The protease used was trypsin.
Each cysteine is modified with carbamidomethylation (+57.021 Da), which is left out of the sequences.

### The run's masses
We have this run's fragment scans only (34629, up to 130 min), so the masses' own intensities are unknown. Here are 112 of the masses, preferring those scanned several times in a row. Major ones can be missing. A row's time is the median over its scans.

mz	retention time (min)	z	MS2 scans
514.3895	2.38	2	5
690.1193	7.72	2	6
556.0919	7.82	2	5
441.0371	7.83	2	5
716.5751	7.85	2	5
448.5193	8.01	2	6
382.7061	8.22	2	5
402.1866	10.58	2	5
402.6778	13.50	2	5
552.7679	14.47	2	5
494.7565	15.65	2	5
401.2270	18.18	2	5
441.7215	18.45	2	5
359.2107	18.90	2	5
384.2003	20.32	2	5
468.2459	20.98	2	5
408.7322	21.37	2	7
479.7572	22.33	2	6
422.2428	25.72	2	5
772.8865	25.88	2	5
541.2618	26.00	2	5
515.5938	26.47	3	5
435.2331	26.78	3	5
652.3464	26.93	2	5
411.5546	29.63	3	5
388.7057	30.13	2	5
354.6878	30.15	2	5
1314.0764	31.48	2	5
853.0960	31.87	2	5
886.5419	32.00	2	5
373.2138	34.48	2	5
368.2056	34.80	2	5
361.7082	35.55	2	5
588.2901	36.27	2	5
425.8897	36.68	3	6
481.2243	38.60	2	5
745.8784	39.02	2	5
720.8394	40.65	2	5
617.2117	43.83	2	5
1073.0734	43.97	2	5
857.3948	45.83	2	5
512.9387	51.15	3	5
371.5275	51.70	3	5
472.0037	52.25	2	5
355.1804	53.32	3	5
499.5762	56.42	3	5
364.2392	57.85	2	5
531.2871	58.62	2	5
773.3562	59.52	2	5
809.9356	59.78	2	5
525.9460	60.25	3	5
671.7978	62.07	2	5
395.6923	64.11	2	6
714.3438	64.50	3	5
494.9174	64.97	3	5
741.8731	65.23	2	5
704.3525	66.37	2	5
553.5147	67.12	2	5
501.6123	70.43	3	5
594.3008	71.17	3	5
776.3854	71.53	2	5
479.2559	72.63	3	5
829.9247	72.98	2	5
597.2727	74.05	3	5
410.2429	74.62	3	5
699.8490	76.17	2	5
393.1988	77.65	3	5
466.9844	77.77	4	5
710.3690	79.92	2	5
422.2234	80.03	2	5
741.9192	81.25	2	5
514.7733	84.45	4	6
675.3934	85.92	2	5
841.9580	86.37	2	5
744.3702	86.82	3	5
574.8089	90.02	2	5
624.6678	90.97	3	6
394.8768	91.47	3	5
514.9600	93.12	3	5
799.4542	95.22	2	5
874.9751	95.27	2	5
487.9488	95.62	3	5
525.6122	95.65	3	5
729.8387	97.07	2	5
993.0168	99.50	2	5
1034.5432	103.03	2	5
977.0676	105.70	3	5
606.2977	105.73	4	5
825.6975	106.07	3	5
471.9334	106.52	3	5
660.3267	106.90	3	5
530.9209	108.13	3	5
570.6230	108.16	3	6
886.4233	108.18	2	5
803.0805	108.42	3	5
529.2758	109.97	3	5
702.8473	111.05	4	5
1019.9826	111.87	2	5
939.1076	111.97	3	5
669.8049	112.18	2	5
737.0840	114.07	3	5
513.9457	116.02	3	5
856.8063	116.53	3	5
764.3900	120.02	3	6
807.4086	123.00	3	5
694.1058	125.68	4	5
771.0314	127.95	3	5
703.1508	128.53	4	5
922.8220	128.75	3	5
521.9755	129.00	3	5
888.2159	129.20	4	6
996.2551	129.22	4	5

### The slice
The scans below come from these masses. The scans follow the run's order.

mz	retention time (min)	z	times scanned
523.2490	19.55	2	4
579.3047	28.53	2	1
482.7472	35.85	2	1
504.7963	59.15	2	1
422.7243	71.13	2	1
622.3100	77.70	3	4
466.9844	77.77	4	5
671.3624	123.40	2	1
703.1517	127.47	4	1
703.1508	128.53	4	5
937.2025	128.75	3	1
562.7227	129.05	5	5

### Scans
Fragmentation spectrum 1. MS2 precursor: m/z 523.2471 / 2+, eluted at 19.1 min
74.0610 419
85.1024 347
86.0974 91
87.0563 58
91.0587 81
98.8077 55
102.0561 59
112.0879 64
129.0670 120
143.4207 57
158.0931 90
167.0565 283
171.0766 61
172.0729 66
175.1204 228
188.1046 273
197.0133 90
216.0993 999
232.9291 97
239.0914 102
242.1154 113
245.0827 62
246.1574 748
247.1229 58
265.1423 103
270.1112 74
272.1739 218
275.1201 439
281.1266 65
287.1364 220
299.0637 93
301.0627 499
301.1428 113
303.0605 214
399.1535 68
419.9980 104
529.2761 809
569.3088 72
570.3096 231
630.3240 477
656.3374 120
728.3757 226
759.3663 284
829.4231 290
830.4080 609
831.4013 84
Rank 1: TNAETPADAR, probability 99%
Annotated peaks: y1 (175.1204), y2 (246.1574), y5 (529.2761), y5^2 (265.1423), y6 (630.3240), y7 (759.3663), y8 (830.4080), b2 (216.0993), b3 (287.1364), y1-NH3 (158.0931), b3-NH3 (270.1112), b4-NH3 (399.1535), a1 (74.0610), a2 (188.1046), imm N (87.0563), imm E (102.0561), imm R-NH3 (112.0879)

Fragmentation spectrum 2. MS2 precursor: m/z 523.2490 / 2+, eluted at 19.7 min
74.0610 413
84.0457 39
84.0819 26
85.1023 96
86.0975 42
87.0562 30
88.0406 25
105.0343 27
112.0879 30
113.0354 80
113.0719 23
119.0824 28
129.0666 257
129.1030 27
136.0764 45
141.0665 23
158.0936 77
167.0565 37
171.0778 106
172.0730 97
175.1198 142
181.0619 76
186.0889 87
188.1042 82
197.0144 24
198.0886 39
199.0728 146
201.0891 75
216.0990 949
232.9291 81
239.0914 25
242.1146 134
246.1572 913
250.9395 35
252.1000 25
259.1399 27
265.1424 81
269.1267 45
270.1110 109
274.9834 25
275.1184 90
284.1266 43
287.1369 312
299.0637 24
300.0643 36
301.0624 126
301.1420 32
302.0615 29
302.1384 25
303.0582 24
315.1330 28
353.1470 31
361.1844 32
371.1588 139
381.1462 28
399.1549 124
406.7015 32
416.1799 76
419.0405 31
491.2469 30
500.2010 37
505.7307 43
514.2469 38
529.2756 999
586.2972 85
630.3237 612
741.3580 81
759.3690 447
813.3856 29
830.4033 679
Same precursor as scan 1. Shared peaks include that scan's b3, y1, y2, y5, y5^2, y6, y7 and y8.
Rank 1: TNAETPADAR, probability 99%
Annotated peaks: y1 (175.1198), y2 (246.1572), y3 (361.1844), y5 (529.2756), y5^2 (265.1424), y6 (630.3237), y7 (759.3690), y8 (830.4033), b2 (216.0990), b3 (287.1369), b4 (416.1799), y1-NH3 (158.0936), y7-H2O (741.3580), y8-NH3 (813.3856), y8-H2O^2 (406.7015), b2-H2O (198.0886), b2-NH3 (199.0728), b3-H2O (269.1267), b3-NH3 (270.1110), b4-NH3 (399.1549), b5-NH3 (500.2010), a1 (74.0610), a2 (188.1042), a3 (259.1399), prec-H2O^2 (514.2469), int. NA (186.0889), int. AE (201.0891), int. PAD (284.1266), int. AET (302.1384), int. NAE (315.1330), imm E-H2O (84.0457), imm N (87.0562), imm D (88.0406), imm R-NH3 (112.0879)

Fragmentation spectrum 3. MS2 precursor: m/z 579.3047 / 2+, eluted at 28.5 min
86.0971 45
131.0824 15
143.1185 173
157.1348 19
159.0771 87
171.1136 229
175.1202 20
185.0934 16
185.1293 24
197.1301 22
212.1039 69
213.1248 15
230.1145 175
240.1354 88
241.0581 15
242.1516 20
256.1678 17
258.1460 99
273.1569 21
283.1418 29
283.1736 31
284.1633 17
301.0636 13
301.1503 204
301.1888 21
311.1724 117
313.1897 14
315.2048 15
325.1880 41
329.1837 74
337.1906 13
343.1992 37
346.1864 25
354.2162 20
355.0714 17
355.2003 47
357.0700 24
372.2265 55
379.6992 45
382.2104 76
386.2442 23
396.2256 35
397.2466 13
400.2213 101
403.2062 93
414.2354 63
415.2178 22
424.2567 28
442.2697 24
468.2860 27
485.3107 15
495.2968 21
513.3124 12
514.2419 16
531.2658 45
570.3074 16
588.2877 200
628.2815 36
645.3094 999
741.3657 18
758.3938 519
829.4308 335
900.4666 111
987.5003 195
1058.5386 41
Rank 1: VASAALGGQGGGGR, probability 99%
Annotated peaks: y1 (175.1202), y4 (346.1864), y5 (403.2062), y6 (531.2658), y7 (588.2877), y8 (645.3094), y9 (758.3938), y9^2 (379.6992), y10 (829.4308), y10^2 (415.2178), y11 (900.4666), y12 (987.5003), y13 (1058.5386), b2 (171.1136), b3 (258.1460), b4 (329.1837), b5 (400.2213), y6-NH3 (514.2419), y8-NH3 (628.2815), y9-NH3 (741.3657), b3-H2O (240.1354), b4-H2O (311.1724), b5-H2O (382.2104), b6-H2O (495.2968), a2 (143.1185), a4 (301.1888), a5 (372.2265), prec-H2O^2 (570.3074), int. AS-CO (131.0824), int. AL-CO (157.1348), int. AS (159.0771), int. AL (185.1293), int. ASA-H2O (212.1039), int. ASA (230.1145), int. ALG (242.1516), int. AAL (256.1678), int. ASAA (301.1503), int. AALG (313.1897), int. SAAL (343.1992), imm L/I (86.0971)

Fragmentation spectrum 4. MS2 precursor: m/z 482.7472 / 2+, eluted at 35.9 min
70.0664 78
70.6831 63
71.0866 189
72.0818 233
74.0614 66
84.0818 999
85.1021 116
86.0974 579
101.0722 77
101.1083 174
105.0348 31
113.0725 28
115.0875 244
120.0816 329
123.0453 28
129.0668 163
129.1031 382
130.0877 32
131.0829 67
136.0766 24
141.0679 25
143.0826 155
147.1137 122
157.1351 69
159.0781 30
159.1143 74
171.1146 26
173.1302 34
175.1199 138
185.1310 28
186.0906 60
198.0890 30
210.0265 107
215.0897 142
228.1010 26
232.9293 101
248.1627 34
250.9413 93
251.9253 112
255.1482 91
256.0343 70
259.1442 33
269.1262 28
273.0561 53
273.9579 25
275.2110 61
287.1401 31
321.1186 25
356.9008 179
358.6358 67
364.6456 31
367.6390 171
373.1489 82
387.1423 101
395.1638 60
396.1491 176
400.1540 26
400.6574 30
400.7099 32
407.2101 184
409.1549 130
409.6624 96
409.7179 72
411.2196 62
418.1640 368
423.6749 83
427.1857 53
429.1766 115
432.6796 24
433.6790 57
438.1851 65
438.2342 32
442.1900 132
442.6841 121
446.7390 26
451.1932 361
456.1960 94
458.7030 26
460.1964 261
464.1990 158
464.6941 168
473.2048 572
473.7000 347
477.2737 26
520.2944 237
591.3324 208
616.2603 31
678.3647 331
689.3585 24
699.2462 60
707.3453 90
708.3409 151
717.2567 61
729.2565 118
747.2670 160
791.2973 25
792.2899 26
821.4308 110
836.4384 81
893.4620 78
Rank 1: AGGTSAITMR, probability 99%
Annotated peaks: y1 (175.1199), y3 (407.2101), y4 (520.2944), y5 (591.3324), y6 (678.3647), y8 (836.4384), y9 (893.4620), b2 (129.0668), b3 (186.0906), b4 (287.1401), y8-H2O^2 (409.7179), b4-H2O (269.1262), a2 (101.0722), a4 (259.1442), imm T (74.0614), imm L/I (86.0974)

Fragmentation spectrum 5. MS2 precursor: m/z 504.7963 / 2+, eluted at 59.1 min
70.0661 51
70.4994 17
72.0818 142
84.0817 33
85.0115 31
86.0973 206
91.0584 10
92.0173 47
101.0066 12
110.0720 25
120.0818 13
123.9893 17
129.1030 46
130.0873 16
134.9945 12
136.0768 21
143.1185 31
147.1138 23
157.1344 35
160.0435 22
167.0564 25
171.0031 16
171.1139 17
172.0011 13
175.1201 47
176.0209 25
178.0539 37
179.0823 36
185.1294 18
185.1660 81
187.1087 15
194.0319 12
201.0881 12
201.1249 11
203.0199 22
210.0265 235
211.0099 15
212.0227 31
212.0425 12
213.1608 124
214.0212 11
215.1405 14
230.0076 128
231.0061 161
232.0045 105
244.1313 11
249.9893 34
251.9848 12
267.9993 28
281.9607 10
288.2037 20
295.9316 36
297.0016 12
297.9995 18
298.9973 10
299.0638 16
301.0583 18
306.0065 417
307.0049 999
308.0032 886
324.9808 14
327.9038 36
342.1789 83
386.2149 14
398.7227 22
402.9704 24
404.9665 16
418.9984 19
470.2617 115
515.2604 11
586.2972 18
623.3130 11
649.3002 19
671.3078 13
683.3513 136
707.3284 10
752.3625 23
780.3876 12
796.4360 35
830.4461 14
Rank 1: LVLPAEGGPR, probability 99%
Annotated peaks: y1 (175.1201), y4 (386.2149), y5 (515.2604), y6 (586.2972), y7 (683.3513), y7^2 (342.1789), y8 (796.4360), y8^2 (398.7227), b2 (213.1608), a2 (185.1660), imm P (70.0661), imm V (72.0818), imm L/I (86.0973)

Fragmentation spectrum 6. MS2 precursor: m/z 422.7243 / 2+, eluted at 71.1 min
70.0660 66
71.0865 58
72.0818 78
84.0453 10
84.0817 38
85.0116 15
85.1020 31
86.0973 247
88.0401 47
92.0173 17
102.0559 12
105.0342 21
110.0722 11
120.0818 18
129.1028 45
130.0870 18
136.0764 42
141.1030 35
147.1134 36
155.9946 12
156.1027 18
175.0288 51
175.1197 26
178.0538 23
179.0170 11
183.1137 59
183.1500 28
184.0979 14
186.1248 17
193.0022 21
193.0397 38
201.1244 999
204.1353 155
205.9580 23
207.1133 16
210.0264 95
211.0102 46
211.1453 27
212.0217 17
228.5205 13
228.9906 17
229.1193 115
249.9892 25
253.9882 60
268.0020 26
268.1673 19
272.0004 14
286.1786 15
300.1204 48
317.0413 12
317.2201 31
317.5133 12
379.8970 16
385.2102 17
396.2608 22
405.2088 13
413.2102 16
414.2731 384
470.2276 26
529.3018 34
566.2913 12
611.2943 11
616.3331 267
Rank 1: DLSDPLGK, probability 99%
Annotated peaks: y1 (147.1134), y2 (204.1353), y3 (317.2201), y4 (414.2731), y5 (529.3018), y6 (616.3331), b2 (229.1193), y1-H2O (129.1028), y1-NH3 (130.0870), y2-H2O (186.1248), y4-H2O (396.2608), a1 (88.0401), a2 (201.1244), int. PL-CO (183.1500), int. PL (211.1453), int. PLG (268.1673), int. SDP (300.1204), imm P (70.0660), imm K-NH3 (84.0817), imm L/I (86.0973)

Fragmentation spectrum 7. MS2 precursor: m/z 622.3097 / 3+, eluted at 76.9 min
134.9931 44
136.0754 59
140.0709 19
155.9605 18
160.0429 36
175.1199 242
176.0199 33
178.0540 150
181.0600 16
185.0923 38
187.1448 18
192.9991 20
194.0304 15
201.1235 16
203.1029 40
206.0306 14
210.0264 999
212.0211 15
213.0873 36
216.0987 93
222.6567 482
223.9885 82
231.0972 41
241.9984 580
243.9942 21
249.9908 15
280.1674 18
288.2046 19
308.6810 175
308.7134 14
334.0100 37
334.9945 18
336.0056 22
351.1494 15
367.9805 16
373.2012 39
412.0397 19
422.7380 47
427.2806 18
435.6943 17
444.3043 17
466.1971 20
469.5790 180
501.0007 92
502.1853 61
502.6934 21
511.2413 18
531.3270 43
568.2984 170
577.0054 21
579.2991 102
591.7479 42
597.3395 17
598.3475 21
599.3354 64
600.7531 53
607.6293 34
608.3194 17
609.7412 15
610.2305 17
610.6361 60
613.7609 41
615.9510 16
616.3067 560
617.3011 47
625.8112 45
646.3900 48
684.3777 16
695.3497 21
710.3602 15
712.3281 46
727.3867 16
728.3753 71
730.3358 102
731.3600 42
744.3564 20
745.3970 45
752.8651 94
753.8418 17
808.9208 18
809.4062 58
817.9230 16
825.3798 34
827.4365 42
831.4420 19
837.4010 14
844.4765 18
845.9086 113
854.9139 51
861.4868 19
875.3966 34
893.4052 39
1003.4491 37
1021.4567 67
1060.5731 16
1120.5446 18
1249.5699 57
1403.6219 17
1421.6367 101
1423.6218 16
Rank 1: ETIDRDYQVEGDLRR, probability 99%
Annotated peaks: y1 (175.1199), y3 (444.3043), y3^2 (222.6567), y4^2 (280.1674), y5^2 (308.6810), y6 (745.3970), y6^2 (373.2012), y7 (844.4765), y7^2 (422.7380), y9^2 (568.2984), y10^2 (625.8112), y13^2 (817.9230), y14^3 (579.2991), b2 (231.0972), b6 (730.3358), b7 (893.4052), b8 (1021.4567), b8^2 (511.2413), b9 (1120.5446), b10 (1249.5699), b12 (1421.6367), b14^2 (845.9086), y3-NH3 (427.2806), y5-H2O (598.3475), y5-NH3 (599.3354), y6-H2O (727.3867), y6-NH3 (728.3753), y7-NH3 (827.4365), y10-NH3^2 (617.3011), y11-NH3^2 (695.3497), y12-NH3^2 (752.8651), y13-H2O^2 (808.9208), y13-NH3^2 (809.4062), b2-H2O (213.0873), b6-H2O (712.3281), b7-H2O (875.3966), b8-H2O (1003.4491), b12-H2O (1403.6219), b14-NH3^2 (837.4010), a2 (203.1029), prec-H2O^3 (616.3067), imm Y (136.0754)

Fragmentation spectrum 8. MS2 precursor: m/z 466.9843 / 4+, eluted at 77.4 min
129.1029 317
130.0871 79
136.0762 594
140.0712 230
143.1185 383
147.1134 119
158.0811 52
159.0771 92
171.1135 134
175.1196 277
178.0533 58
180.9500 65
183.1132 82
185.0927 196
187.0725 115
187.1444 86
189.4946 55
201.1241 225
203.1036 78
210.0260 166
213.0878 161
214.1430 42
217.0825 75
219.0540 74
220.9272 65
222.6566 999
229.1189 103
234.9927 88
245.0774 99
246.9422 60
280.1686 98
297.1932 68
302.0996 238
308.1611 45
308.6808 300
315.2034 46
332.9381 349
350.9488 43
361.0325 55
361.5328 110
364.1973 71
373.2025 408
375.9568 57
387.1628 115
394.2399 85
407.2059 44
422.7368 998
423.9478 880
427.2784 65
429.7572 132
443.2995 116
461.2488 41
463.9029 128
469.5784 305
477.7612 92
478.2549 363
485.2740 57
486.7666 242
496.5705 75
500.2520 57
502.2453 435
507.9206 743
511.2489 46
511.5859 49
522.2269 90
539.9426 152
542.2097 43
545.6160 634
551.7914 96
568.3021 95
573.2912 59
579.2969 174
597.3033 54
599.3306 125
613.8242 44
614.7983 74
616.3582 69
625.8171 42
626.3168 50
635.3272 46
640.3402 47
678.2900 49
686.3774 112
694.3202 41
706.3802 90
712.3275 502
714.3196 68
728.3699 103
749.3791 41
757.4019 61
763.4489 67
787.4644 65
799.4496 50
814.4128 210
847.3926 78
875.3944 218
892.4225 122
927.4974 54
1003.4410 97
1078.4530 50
The same neutral mass as scan 7, in a different charge state and at about the same time. Recurring here: scan 7's y3^2, y4^2, y5^2, y6^2, y7^2, y9^2, y10^2 and y14^3.
Rank 1: ETIDRDYQVEGDLRR, probability 99%
Annotated peaks: y1 (175.1196), y3^2 (222.6566), y4^2 (280.1686), y5 (616.3582), y5^2 (308.6808), y6^2 (373.2025), y7^2 (422.7368), y8^2 (486.7666), y9^2 (568.3021), y10^2 (625.8171), y11^3 (469.5784), y12^3 (507.9206), y13^3 (545.6160), y14^3 (579.2969), b5^2 (308.1611), y3-NH3 (427.2784), y3-NH3^2 (214.1430), y5-NH3 (599.3306), y6-NH3 (728.3699), y6-H2O^2 (364.1973), y8-H2O^2 (477.7612), y8-NH3^2 (478.2549), b2-H2O (213.0878), b5-H2O (597.3033), b6-H2O (712.3275), b7-H2O (875.3944), a2 (203.1036), int. EG-CO (159.0771), int. EG (187.0725), int. ID-CO (201.1241), int. ID (229.1189), int. EGD (302.0996), int. DRD (387.1628), int. IDRD (500.2520), imm Y (136.0762), y10^2 13C (626.3168)

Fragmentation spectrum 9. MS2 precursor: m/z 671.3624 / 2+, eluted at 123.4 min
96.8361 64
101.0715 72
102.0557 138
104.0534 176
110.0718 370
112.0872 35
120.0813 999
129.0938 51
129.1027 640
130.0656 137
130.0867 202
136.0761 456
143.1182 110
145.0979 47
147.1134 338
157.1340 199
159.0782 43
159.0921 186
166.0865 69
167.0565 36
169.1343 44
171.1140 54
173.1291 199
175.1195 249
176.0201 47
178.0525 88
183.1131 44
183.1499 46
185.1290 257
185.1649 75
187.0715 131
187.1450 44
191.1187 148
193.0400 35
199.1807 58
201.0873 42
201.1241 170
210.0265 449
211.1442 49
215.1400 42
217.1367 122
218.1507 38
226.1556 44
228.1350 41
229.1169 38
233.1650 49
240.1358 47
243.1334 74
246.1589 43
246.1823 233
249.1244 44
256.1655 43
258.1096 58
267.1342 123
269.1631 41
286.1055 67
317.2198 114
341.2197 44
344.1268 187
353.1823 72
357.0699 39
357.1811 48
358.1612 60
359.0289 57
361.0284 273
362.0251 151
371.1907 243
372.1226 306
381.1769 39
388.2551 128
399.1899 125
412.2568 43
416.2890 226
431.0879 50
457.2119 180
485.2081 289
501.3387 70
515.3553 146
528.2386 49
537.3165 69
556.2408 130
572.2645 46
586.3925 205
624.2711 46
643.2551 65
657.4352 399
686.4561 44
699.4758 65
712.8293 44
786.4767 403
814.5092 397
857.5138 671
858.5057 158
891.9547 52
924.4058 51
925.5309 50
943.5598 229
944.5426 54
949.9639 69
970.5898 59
Rank 1: [Gln->pyro-Glu]-QSSLEDLAVGLVK, probability 90%
Annotated peaks: y1 (147.1134), y2 (246.1823), y4 (416.2890), y5 (515.3553), y6 (586.3925), y7 (699.4758), y8 (814.5092), y9 (943.5598), b3 (286.1055), b4 (399.1899), b5 (528.2386), b6 (643.2551), y1-H2O (129.1027), y1-NH3 (130.0867), y9-H2O (925.5309), b4-H2O (381.1769), a3 (258.1096), imm Q (101.0715), imm E (102.0557)

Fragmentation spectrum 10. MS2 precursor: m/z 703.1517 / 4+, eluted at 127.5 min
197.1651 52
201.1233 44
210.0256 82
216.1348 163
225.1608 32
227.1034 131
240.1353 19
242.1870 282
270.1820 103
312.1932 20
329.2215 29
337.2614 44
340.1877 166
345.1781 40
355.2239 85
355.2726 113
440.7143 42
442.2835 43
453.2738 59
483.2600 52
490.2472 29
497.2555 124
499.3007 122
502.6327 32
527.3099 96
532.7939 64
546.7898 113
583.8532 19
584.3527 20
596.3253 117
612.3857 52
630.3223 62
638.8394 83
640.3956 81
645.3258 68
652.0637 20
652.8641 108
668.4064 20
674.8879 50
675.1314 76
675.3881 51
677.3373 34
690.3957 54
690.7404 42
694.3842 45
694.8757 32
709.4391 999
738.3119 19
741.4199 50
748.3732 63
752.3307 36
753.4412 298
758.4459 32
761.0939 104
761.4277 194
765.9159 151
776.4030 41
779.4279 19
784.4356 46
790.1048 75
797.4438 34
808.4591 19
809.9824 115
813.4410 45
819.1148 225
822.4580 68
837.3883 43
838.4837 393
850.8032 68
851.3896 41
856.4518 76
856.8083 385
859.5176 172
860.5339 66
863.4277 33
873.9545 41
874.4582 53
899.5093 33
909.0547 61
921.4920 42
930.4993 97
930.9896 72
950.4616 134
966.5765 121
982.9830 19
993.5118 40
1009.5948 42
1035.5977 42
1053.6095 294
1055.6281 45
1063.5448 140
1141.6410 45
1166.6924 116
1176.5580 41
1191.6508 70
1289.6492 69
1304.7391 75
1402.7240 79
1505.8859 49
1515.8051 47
Rank 1: LKLSSPDDHVVLPEIISKEPLGPAVR, probability 99%
Annotated peaks: y4 (442.2835), y5 (499.3007), y6 (612.3857), y7 (709.4391), y7^2 (355.2239), y8 (838.4837), y9 (966.5765), y10 (1053.6095), y10^2 (527.3099), y11 (1166.6924), y11^2 (583.8532), y12^2 (640.3956), y14 (1505.8859), y14^2 (753.4412), y14^3 (502.6327), y15^2 (809.9824), y16^2 (859.5176), y17^2 (909.0547), y18^3 (652.0637), y19^3 (690.3957), y21^3 (761.0939), y23^3 (819.1148), y24^3 (856.8083), y25^3 (899.5093), y25^4 (674.8879), b2 (242.1870), b3 (355.2726), b7 (741.4199), b8 (856.4518), b9 (993.5118), b9^2 (497.2555), b10^2 (546.7898), b11 (1191.6508), b11^2 (596.3253), b12 (1304.7391), b12^2 (652.8641), b14^2 (765.9159), b15^2 (822.4580), b22^3 (790.1048), y10-H2O (1035.5977), b2-NH3 (225.1608), b3-H2O (337.2614), int. LS (201.1233), int. SK (216.1348), int. PE (227.1034), int. KLS (329.2215), int. LPE (340.1877), int. SKE (345.1781), int. LPEI (453.2738), y11^2 13C (584.3527), y21^3 13C (761.4277)

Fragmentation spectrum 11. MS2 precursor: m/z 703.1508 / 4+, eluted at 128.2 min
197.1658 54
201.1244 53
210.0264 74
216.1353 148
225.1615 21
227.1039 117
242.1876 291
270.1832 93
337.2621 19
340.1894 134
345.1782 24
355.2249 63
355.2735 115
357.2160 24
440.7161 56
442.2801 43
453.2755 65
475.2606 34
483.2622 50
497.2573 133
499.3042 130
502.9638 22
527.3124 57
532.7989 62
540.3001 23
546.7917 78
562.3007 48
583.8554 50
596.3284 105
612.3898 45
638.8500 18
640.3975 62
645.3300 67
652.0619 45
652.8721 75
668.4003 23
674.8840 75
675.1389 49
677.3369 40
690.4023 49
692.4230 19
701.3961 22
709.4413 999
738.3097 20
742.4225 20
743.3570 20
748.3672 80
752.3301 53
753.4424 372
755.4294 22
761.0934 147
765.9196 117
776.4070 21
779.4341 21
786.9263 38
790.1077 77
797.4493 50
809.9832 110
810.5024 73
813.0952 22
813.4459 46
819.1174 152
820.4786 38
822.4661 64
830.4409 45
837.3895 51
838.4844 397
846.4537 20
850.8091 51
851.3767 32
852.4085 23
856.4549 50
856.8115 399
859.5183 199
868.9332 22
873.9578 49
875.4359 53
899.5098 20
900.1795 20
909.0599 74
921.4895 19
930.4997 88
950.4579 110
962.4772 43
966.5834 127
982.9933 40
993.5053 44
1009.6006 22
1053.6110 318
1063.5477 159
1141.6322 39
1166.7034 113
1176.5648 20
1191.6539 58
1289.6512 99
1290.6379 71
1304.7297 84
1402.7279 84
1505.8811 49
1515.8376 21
The same precursor as scan 10. Recurring here: that scan's y17^2, y18^3, y19^3, y21^3, y23^3, y24^3, y25^3 and y25^4.
Rank 1: LKLSSPDDHVVLPEIISKEPLGPAVR, probability 99%
Annotated peaks: y4 (442.2801), y5 (499.3042), y6 (612.3898), y7 (709.4413), y7^2 (355.2249), y8 (838.4844), y9 (966.5834), y10 (1053.6110), y10^2 (527.3124), y11 (1166.7034), y11^2 (583.8554), y12^2 (640.3975), y14 (1505.8811), y14^2 (753.4424), y15^2 (809.9832), y16^2 (859.5183), y17^2 (909.0599), y18^3 (652.0619), y19^3 (690.4023), y21^3 (761.0934), y23^3 (819.1174), y24^3 (856.8115), y25^3 (899.5098), y25^4 (674.8840), b2 (242.1876), b3 (355.2735), b8 (856.4549), b9 (993.5053), b9^2 (497.2573), b10^2 (546.7917), b11 (1191.6539), b11^2 (596.3284), b12 (1304.7297), b12^2 (652.8721), b13^2 (701.3961), b14^2 (765.9196), b15^2 (822.4661), b22^3 (790.1077), y7-NH3 (692.4230), y8-H2O (820.4786), b2-NH3 (225.1615), b3-H2O (337.2621), b15-H2O^2 (813.4459), int. LS (201.1244), int. SK (216.1353), int. PE (227.1039), int. LPE (340.1894), int. SKE (345.1782), int. LPEI (453.2755), int. PEIISK (668.4003), y25^4 13C (675.1389)

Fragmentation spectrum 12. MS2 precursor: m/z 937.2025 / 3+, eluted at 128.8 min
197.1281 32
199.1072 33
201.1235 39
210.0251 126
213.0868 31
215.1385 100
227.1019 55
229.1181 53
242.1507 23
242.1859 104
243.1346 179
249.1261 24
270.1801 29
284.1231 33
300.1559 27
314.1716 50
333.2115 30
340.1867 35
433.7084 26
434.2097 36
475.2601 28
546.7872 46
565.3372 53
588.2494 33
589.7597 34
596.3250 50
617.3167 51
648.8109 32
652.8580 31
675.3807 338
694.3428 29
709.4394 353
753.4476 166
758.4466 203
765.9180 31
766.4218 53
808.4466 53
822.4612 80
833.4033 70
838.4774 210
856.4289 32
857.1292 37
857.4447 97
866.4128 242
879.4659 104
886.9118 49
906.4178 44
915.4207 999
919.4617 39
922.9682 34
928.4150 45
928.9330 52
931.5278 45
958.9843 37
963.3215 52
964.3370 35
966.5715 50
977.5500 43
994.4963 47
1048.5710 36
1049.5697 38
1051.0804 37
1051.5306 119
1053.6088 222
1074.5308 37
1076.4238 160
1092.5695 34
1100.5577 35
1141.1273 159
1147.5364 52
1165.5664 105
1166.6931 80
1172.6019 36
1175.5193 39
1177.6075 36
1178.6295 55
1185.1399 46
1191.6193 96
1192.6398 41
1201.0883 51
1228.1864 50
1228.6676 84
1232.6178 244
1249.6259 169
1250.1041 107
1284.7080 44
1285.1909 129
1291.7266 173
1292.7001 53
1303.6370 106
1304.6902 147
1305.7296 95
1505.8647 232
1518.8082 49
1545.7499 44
The same neutral mass as scan 10, in a different charge state. Recurring here: that scan's b15^2, y7, y8, y9, y10, y11, y14 and y14^2.
Rank 1: LKLSSPDDHVVLPEIISKEPLGPAVR, probability 99%
Annotated peaks: y7 (709.4394), y8 (838.4774), y9 (966.5715), y10 (1053.6088), y11 (1166.6931), y14 (1505.8647), y14^2 (753.4476), y21^2 (1141.1273), y23^2 (1228.1864), y24^2 (1284.7080), b2 (242.1859), b8 (856.4289), b10 (1092.5695), b10^2 (546.7872), b11 (1191.6193), b11^2 (596.3250), b12^2 (652.8580), b14^2 (765.9180), b15^2 (822.4612), b19^2 (1051.0804), b18-H2O^2 (977.5500), prec-NH3^3 (931.5278), int. LPE (340.1867), b14^2 13C (766.4218)
Probably co-isolated: LEAPADLDAALDALETQWNLGEGDRK/3 at m/z 937.80, with b2 (243.1346), b3 (314.1716), y4 (475.2601), y9 (1074.5308), y11 (1303.6370)

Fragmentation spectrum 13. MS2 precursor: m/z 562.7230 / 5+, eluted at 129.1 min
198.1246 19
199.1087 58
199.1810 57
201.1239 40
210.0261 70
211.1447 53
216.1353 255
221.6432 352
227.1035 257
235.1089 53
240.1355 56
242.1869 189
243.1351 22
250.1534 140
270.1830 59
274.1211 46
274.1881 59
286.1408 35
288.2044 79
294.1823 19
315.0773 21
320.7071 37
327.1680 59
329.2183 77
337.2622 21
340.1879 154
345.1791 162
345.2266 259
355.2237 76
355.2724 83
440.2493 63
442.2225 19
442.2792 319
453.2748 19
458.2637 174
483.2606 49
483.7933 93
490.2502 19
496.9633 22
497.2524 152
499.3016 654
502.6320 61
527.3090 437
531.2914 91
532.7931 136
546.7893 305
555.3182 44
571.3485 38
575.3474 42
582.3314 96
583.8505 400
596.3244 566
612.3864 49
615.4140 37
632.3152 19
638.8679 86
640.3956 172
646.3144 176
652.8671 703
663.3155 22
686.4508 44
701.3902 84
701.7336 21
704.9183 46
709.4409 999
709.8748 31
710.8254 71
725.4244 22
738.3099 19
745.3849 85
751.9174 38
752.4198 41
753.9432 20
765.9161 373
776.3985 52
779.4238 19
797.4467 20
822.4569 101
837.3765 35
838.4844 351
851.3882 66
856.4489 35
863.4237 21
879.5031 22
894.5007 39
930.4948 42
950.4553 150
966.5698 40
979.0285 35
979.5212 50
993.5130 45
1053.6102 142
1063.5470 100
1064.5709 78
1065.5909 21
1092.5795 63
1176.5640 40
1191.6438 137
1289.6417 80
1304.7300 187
Same neutral mass as scan 10, in a different charge state, but 2 min later. Recurring here: scan 10's y7^2, y8, y9, y10, y10^2, y11^2, y12^2 and y14^3.
Rank 1: LKLSSPDDHVVLPEIISKEPLGPAVR, probability 99%
Annotated peaks: y2 (274.1881), y3 (345.2266), y4 (442.2792), y4^2 (221.6432), y5 (499.3016), y5^2 (250.1534), y6 (612.3864), y7 (709.4409), y7^2 (355.2237), y8 (838.4844), y9 (966.5698), y9^2 (483.7933), y10 (1053.6102), y10^2 (527.3090), y11^2 (583.8505), y12^2 (640.3956), y13^2 (704.9183), y14^3 (502.6320), b2 (242.1869), b3 (355.2724), b8 (856.4489), b9 (993.5130), b9^2 (497.2524), b10 (1092.5795), b10^2 (546.7893), b11 (1191.6438), b11^2 (596.3244), b12 (1304.7300), b12^2 (652.8671), b13^2 (701.3902), b14^2 (765.9161), b15^2 (822.4569), b3-H2O (337.2622), int. SK-H2O (198.1246), int. PE-CO (199.1087), int. LS (201.1239), int. LP (211.1447), int. SK (216.1353), int. PE (227.1035), int. EI (243.1351), int. SKE-H2O (327.1680), int. KLS (329.2183), int. LPE (340.1879), int. SKE (345.1791), int. LPEI (453.2748), int. ISKE (458.2637), int. PDDHVV (663.3155)

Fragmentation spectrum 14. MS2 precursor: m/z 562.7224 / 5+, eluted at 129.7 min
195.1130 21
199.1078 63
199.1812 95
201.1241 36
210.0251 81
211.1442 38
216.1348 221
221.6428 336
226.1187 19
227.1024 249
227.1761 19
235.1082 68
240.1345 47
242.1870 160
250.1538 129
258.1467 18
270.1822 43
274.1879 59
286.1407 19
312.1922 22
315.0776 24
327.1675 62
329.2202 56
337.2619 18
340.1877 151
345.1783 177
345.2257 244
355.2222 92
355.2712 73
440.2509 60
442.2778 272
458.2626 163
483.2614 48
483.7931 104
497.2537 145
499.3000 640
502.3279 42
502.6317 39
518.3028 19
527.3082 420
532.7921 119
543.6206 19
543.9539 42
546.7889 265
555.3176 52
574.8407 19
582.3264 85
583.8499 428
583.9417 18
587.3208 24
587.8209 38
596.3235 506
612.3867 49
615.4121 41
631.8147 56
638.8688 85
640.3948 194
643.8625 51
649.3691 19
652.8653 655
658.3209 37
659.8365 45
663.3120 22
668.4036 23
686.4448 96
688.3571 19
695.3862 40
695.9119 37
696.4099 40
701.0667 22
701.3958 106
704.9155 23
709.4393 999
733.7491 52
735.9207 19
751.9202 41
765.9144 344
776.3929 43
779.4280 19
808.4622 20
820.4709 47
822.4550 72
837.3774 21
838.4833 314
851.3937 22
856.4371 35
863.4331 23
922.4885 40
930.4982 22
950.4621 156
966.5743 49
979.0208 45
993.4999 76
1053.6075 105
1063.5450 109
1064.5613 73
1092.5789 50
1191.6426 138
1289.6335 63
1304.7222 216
Same neutral mass as scan 11, at another charge, but 2 min later. Recurring here: that scan's y7, y7^2, y8, y9, y10, y10^2, y11^2 and y12^2.
Rank 1: LKLSSPDDHVVLPEIISKEPLGPAVR, probability 99%
Annotated peaks: y2 (274.1879), y3 (345.2257), y4 (442.2778), y4^2 (221.6428), y5 (499.3000), y5^2 (250.1538), y6 (612.3867), y7 (709.4393), y7^2 (355.2222), y8 (838.4833), y9 (966.5743), y9^2 (483.7931), y10 (1053.6075), y10^2 (527.3082), y11^2 (583.8499), y12^2 (640.3948), y13^2 (704.9155), y14^3 (502.6317), b2 (242.1870), b3 (355.2712), b8 (856.4371), b9 (993.4999), b9^2 (497.2537), b10 (1092.5789), b10^2 (546.7889), b11 (1191.6426), b11^2 (596.3235), b12 (1304.7222), b12^2 (652.8653), b13^2 (701.3958), b14^2 (765.9144), b15^2 (822.4550), y8-H2O (820.4709), y10-H2O^2 (518.3028), y11-H2O^2 (574.8407), y13-H2O^2 (695.9119), b3-H2O (337.2619), b11-H2O^2 (587.3208), b12-H2O^2 (643.8625), int. PE-CO (199.1078), int. II-CO (199.1812), int. LS (201.1241), int. LP (211.1442), int. SK (216.1348), int. GPA (226.1187), int. PE (227.1024), int. II (227.1761), int. KE-H2O (240.1345), int. KE (258.1467), int. SKE-H2O (327.1675), int. KLS (329.2202), int. LPE (340.1877), int. SKE (345.1783), int. ISKE (458.2626), int. PDDHVV (663.3120), int. PEIISK (668.4036), y13-H2O^2 13C (696.4099)

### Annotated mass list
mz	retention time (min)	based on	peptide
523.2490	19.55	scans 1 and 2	TNAETPADAR
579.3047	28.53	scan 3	VASAALGGQGGGGR
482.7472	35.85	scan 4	AGGTSAITMR
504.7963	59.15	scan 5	LVLPAEGGPR
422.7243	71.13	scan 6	DLSDPLGK
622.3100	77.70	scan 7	ETIDRDYQVEGDLRR
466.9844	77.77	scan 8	ETIDRDYQVEGDLRR
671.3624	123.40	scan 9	[Gln->pyro-Glu]-QSSLEDLAVGLVK
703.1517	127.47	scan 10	LKLSSPDDHVVLPEIISKEPLGPAVR
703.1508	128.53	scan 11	LKLSSPDDHVVLPEIISKEPLGPAVR
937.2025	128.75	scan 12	LKLSSPDDHVVLPEIISKEPLGPAVR
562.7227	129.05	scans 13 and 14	LKLSSPDDHVVLPEIISKEPLGPAVR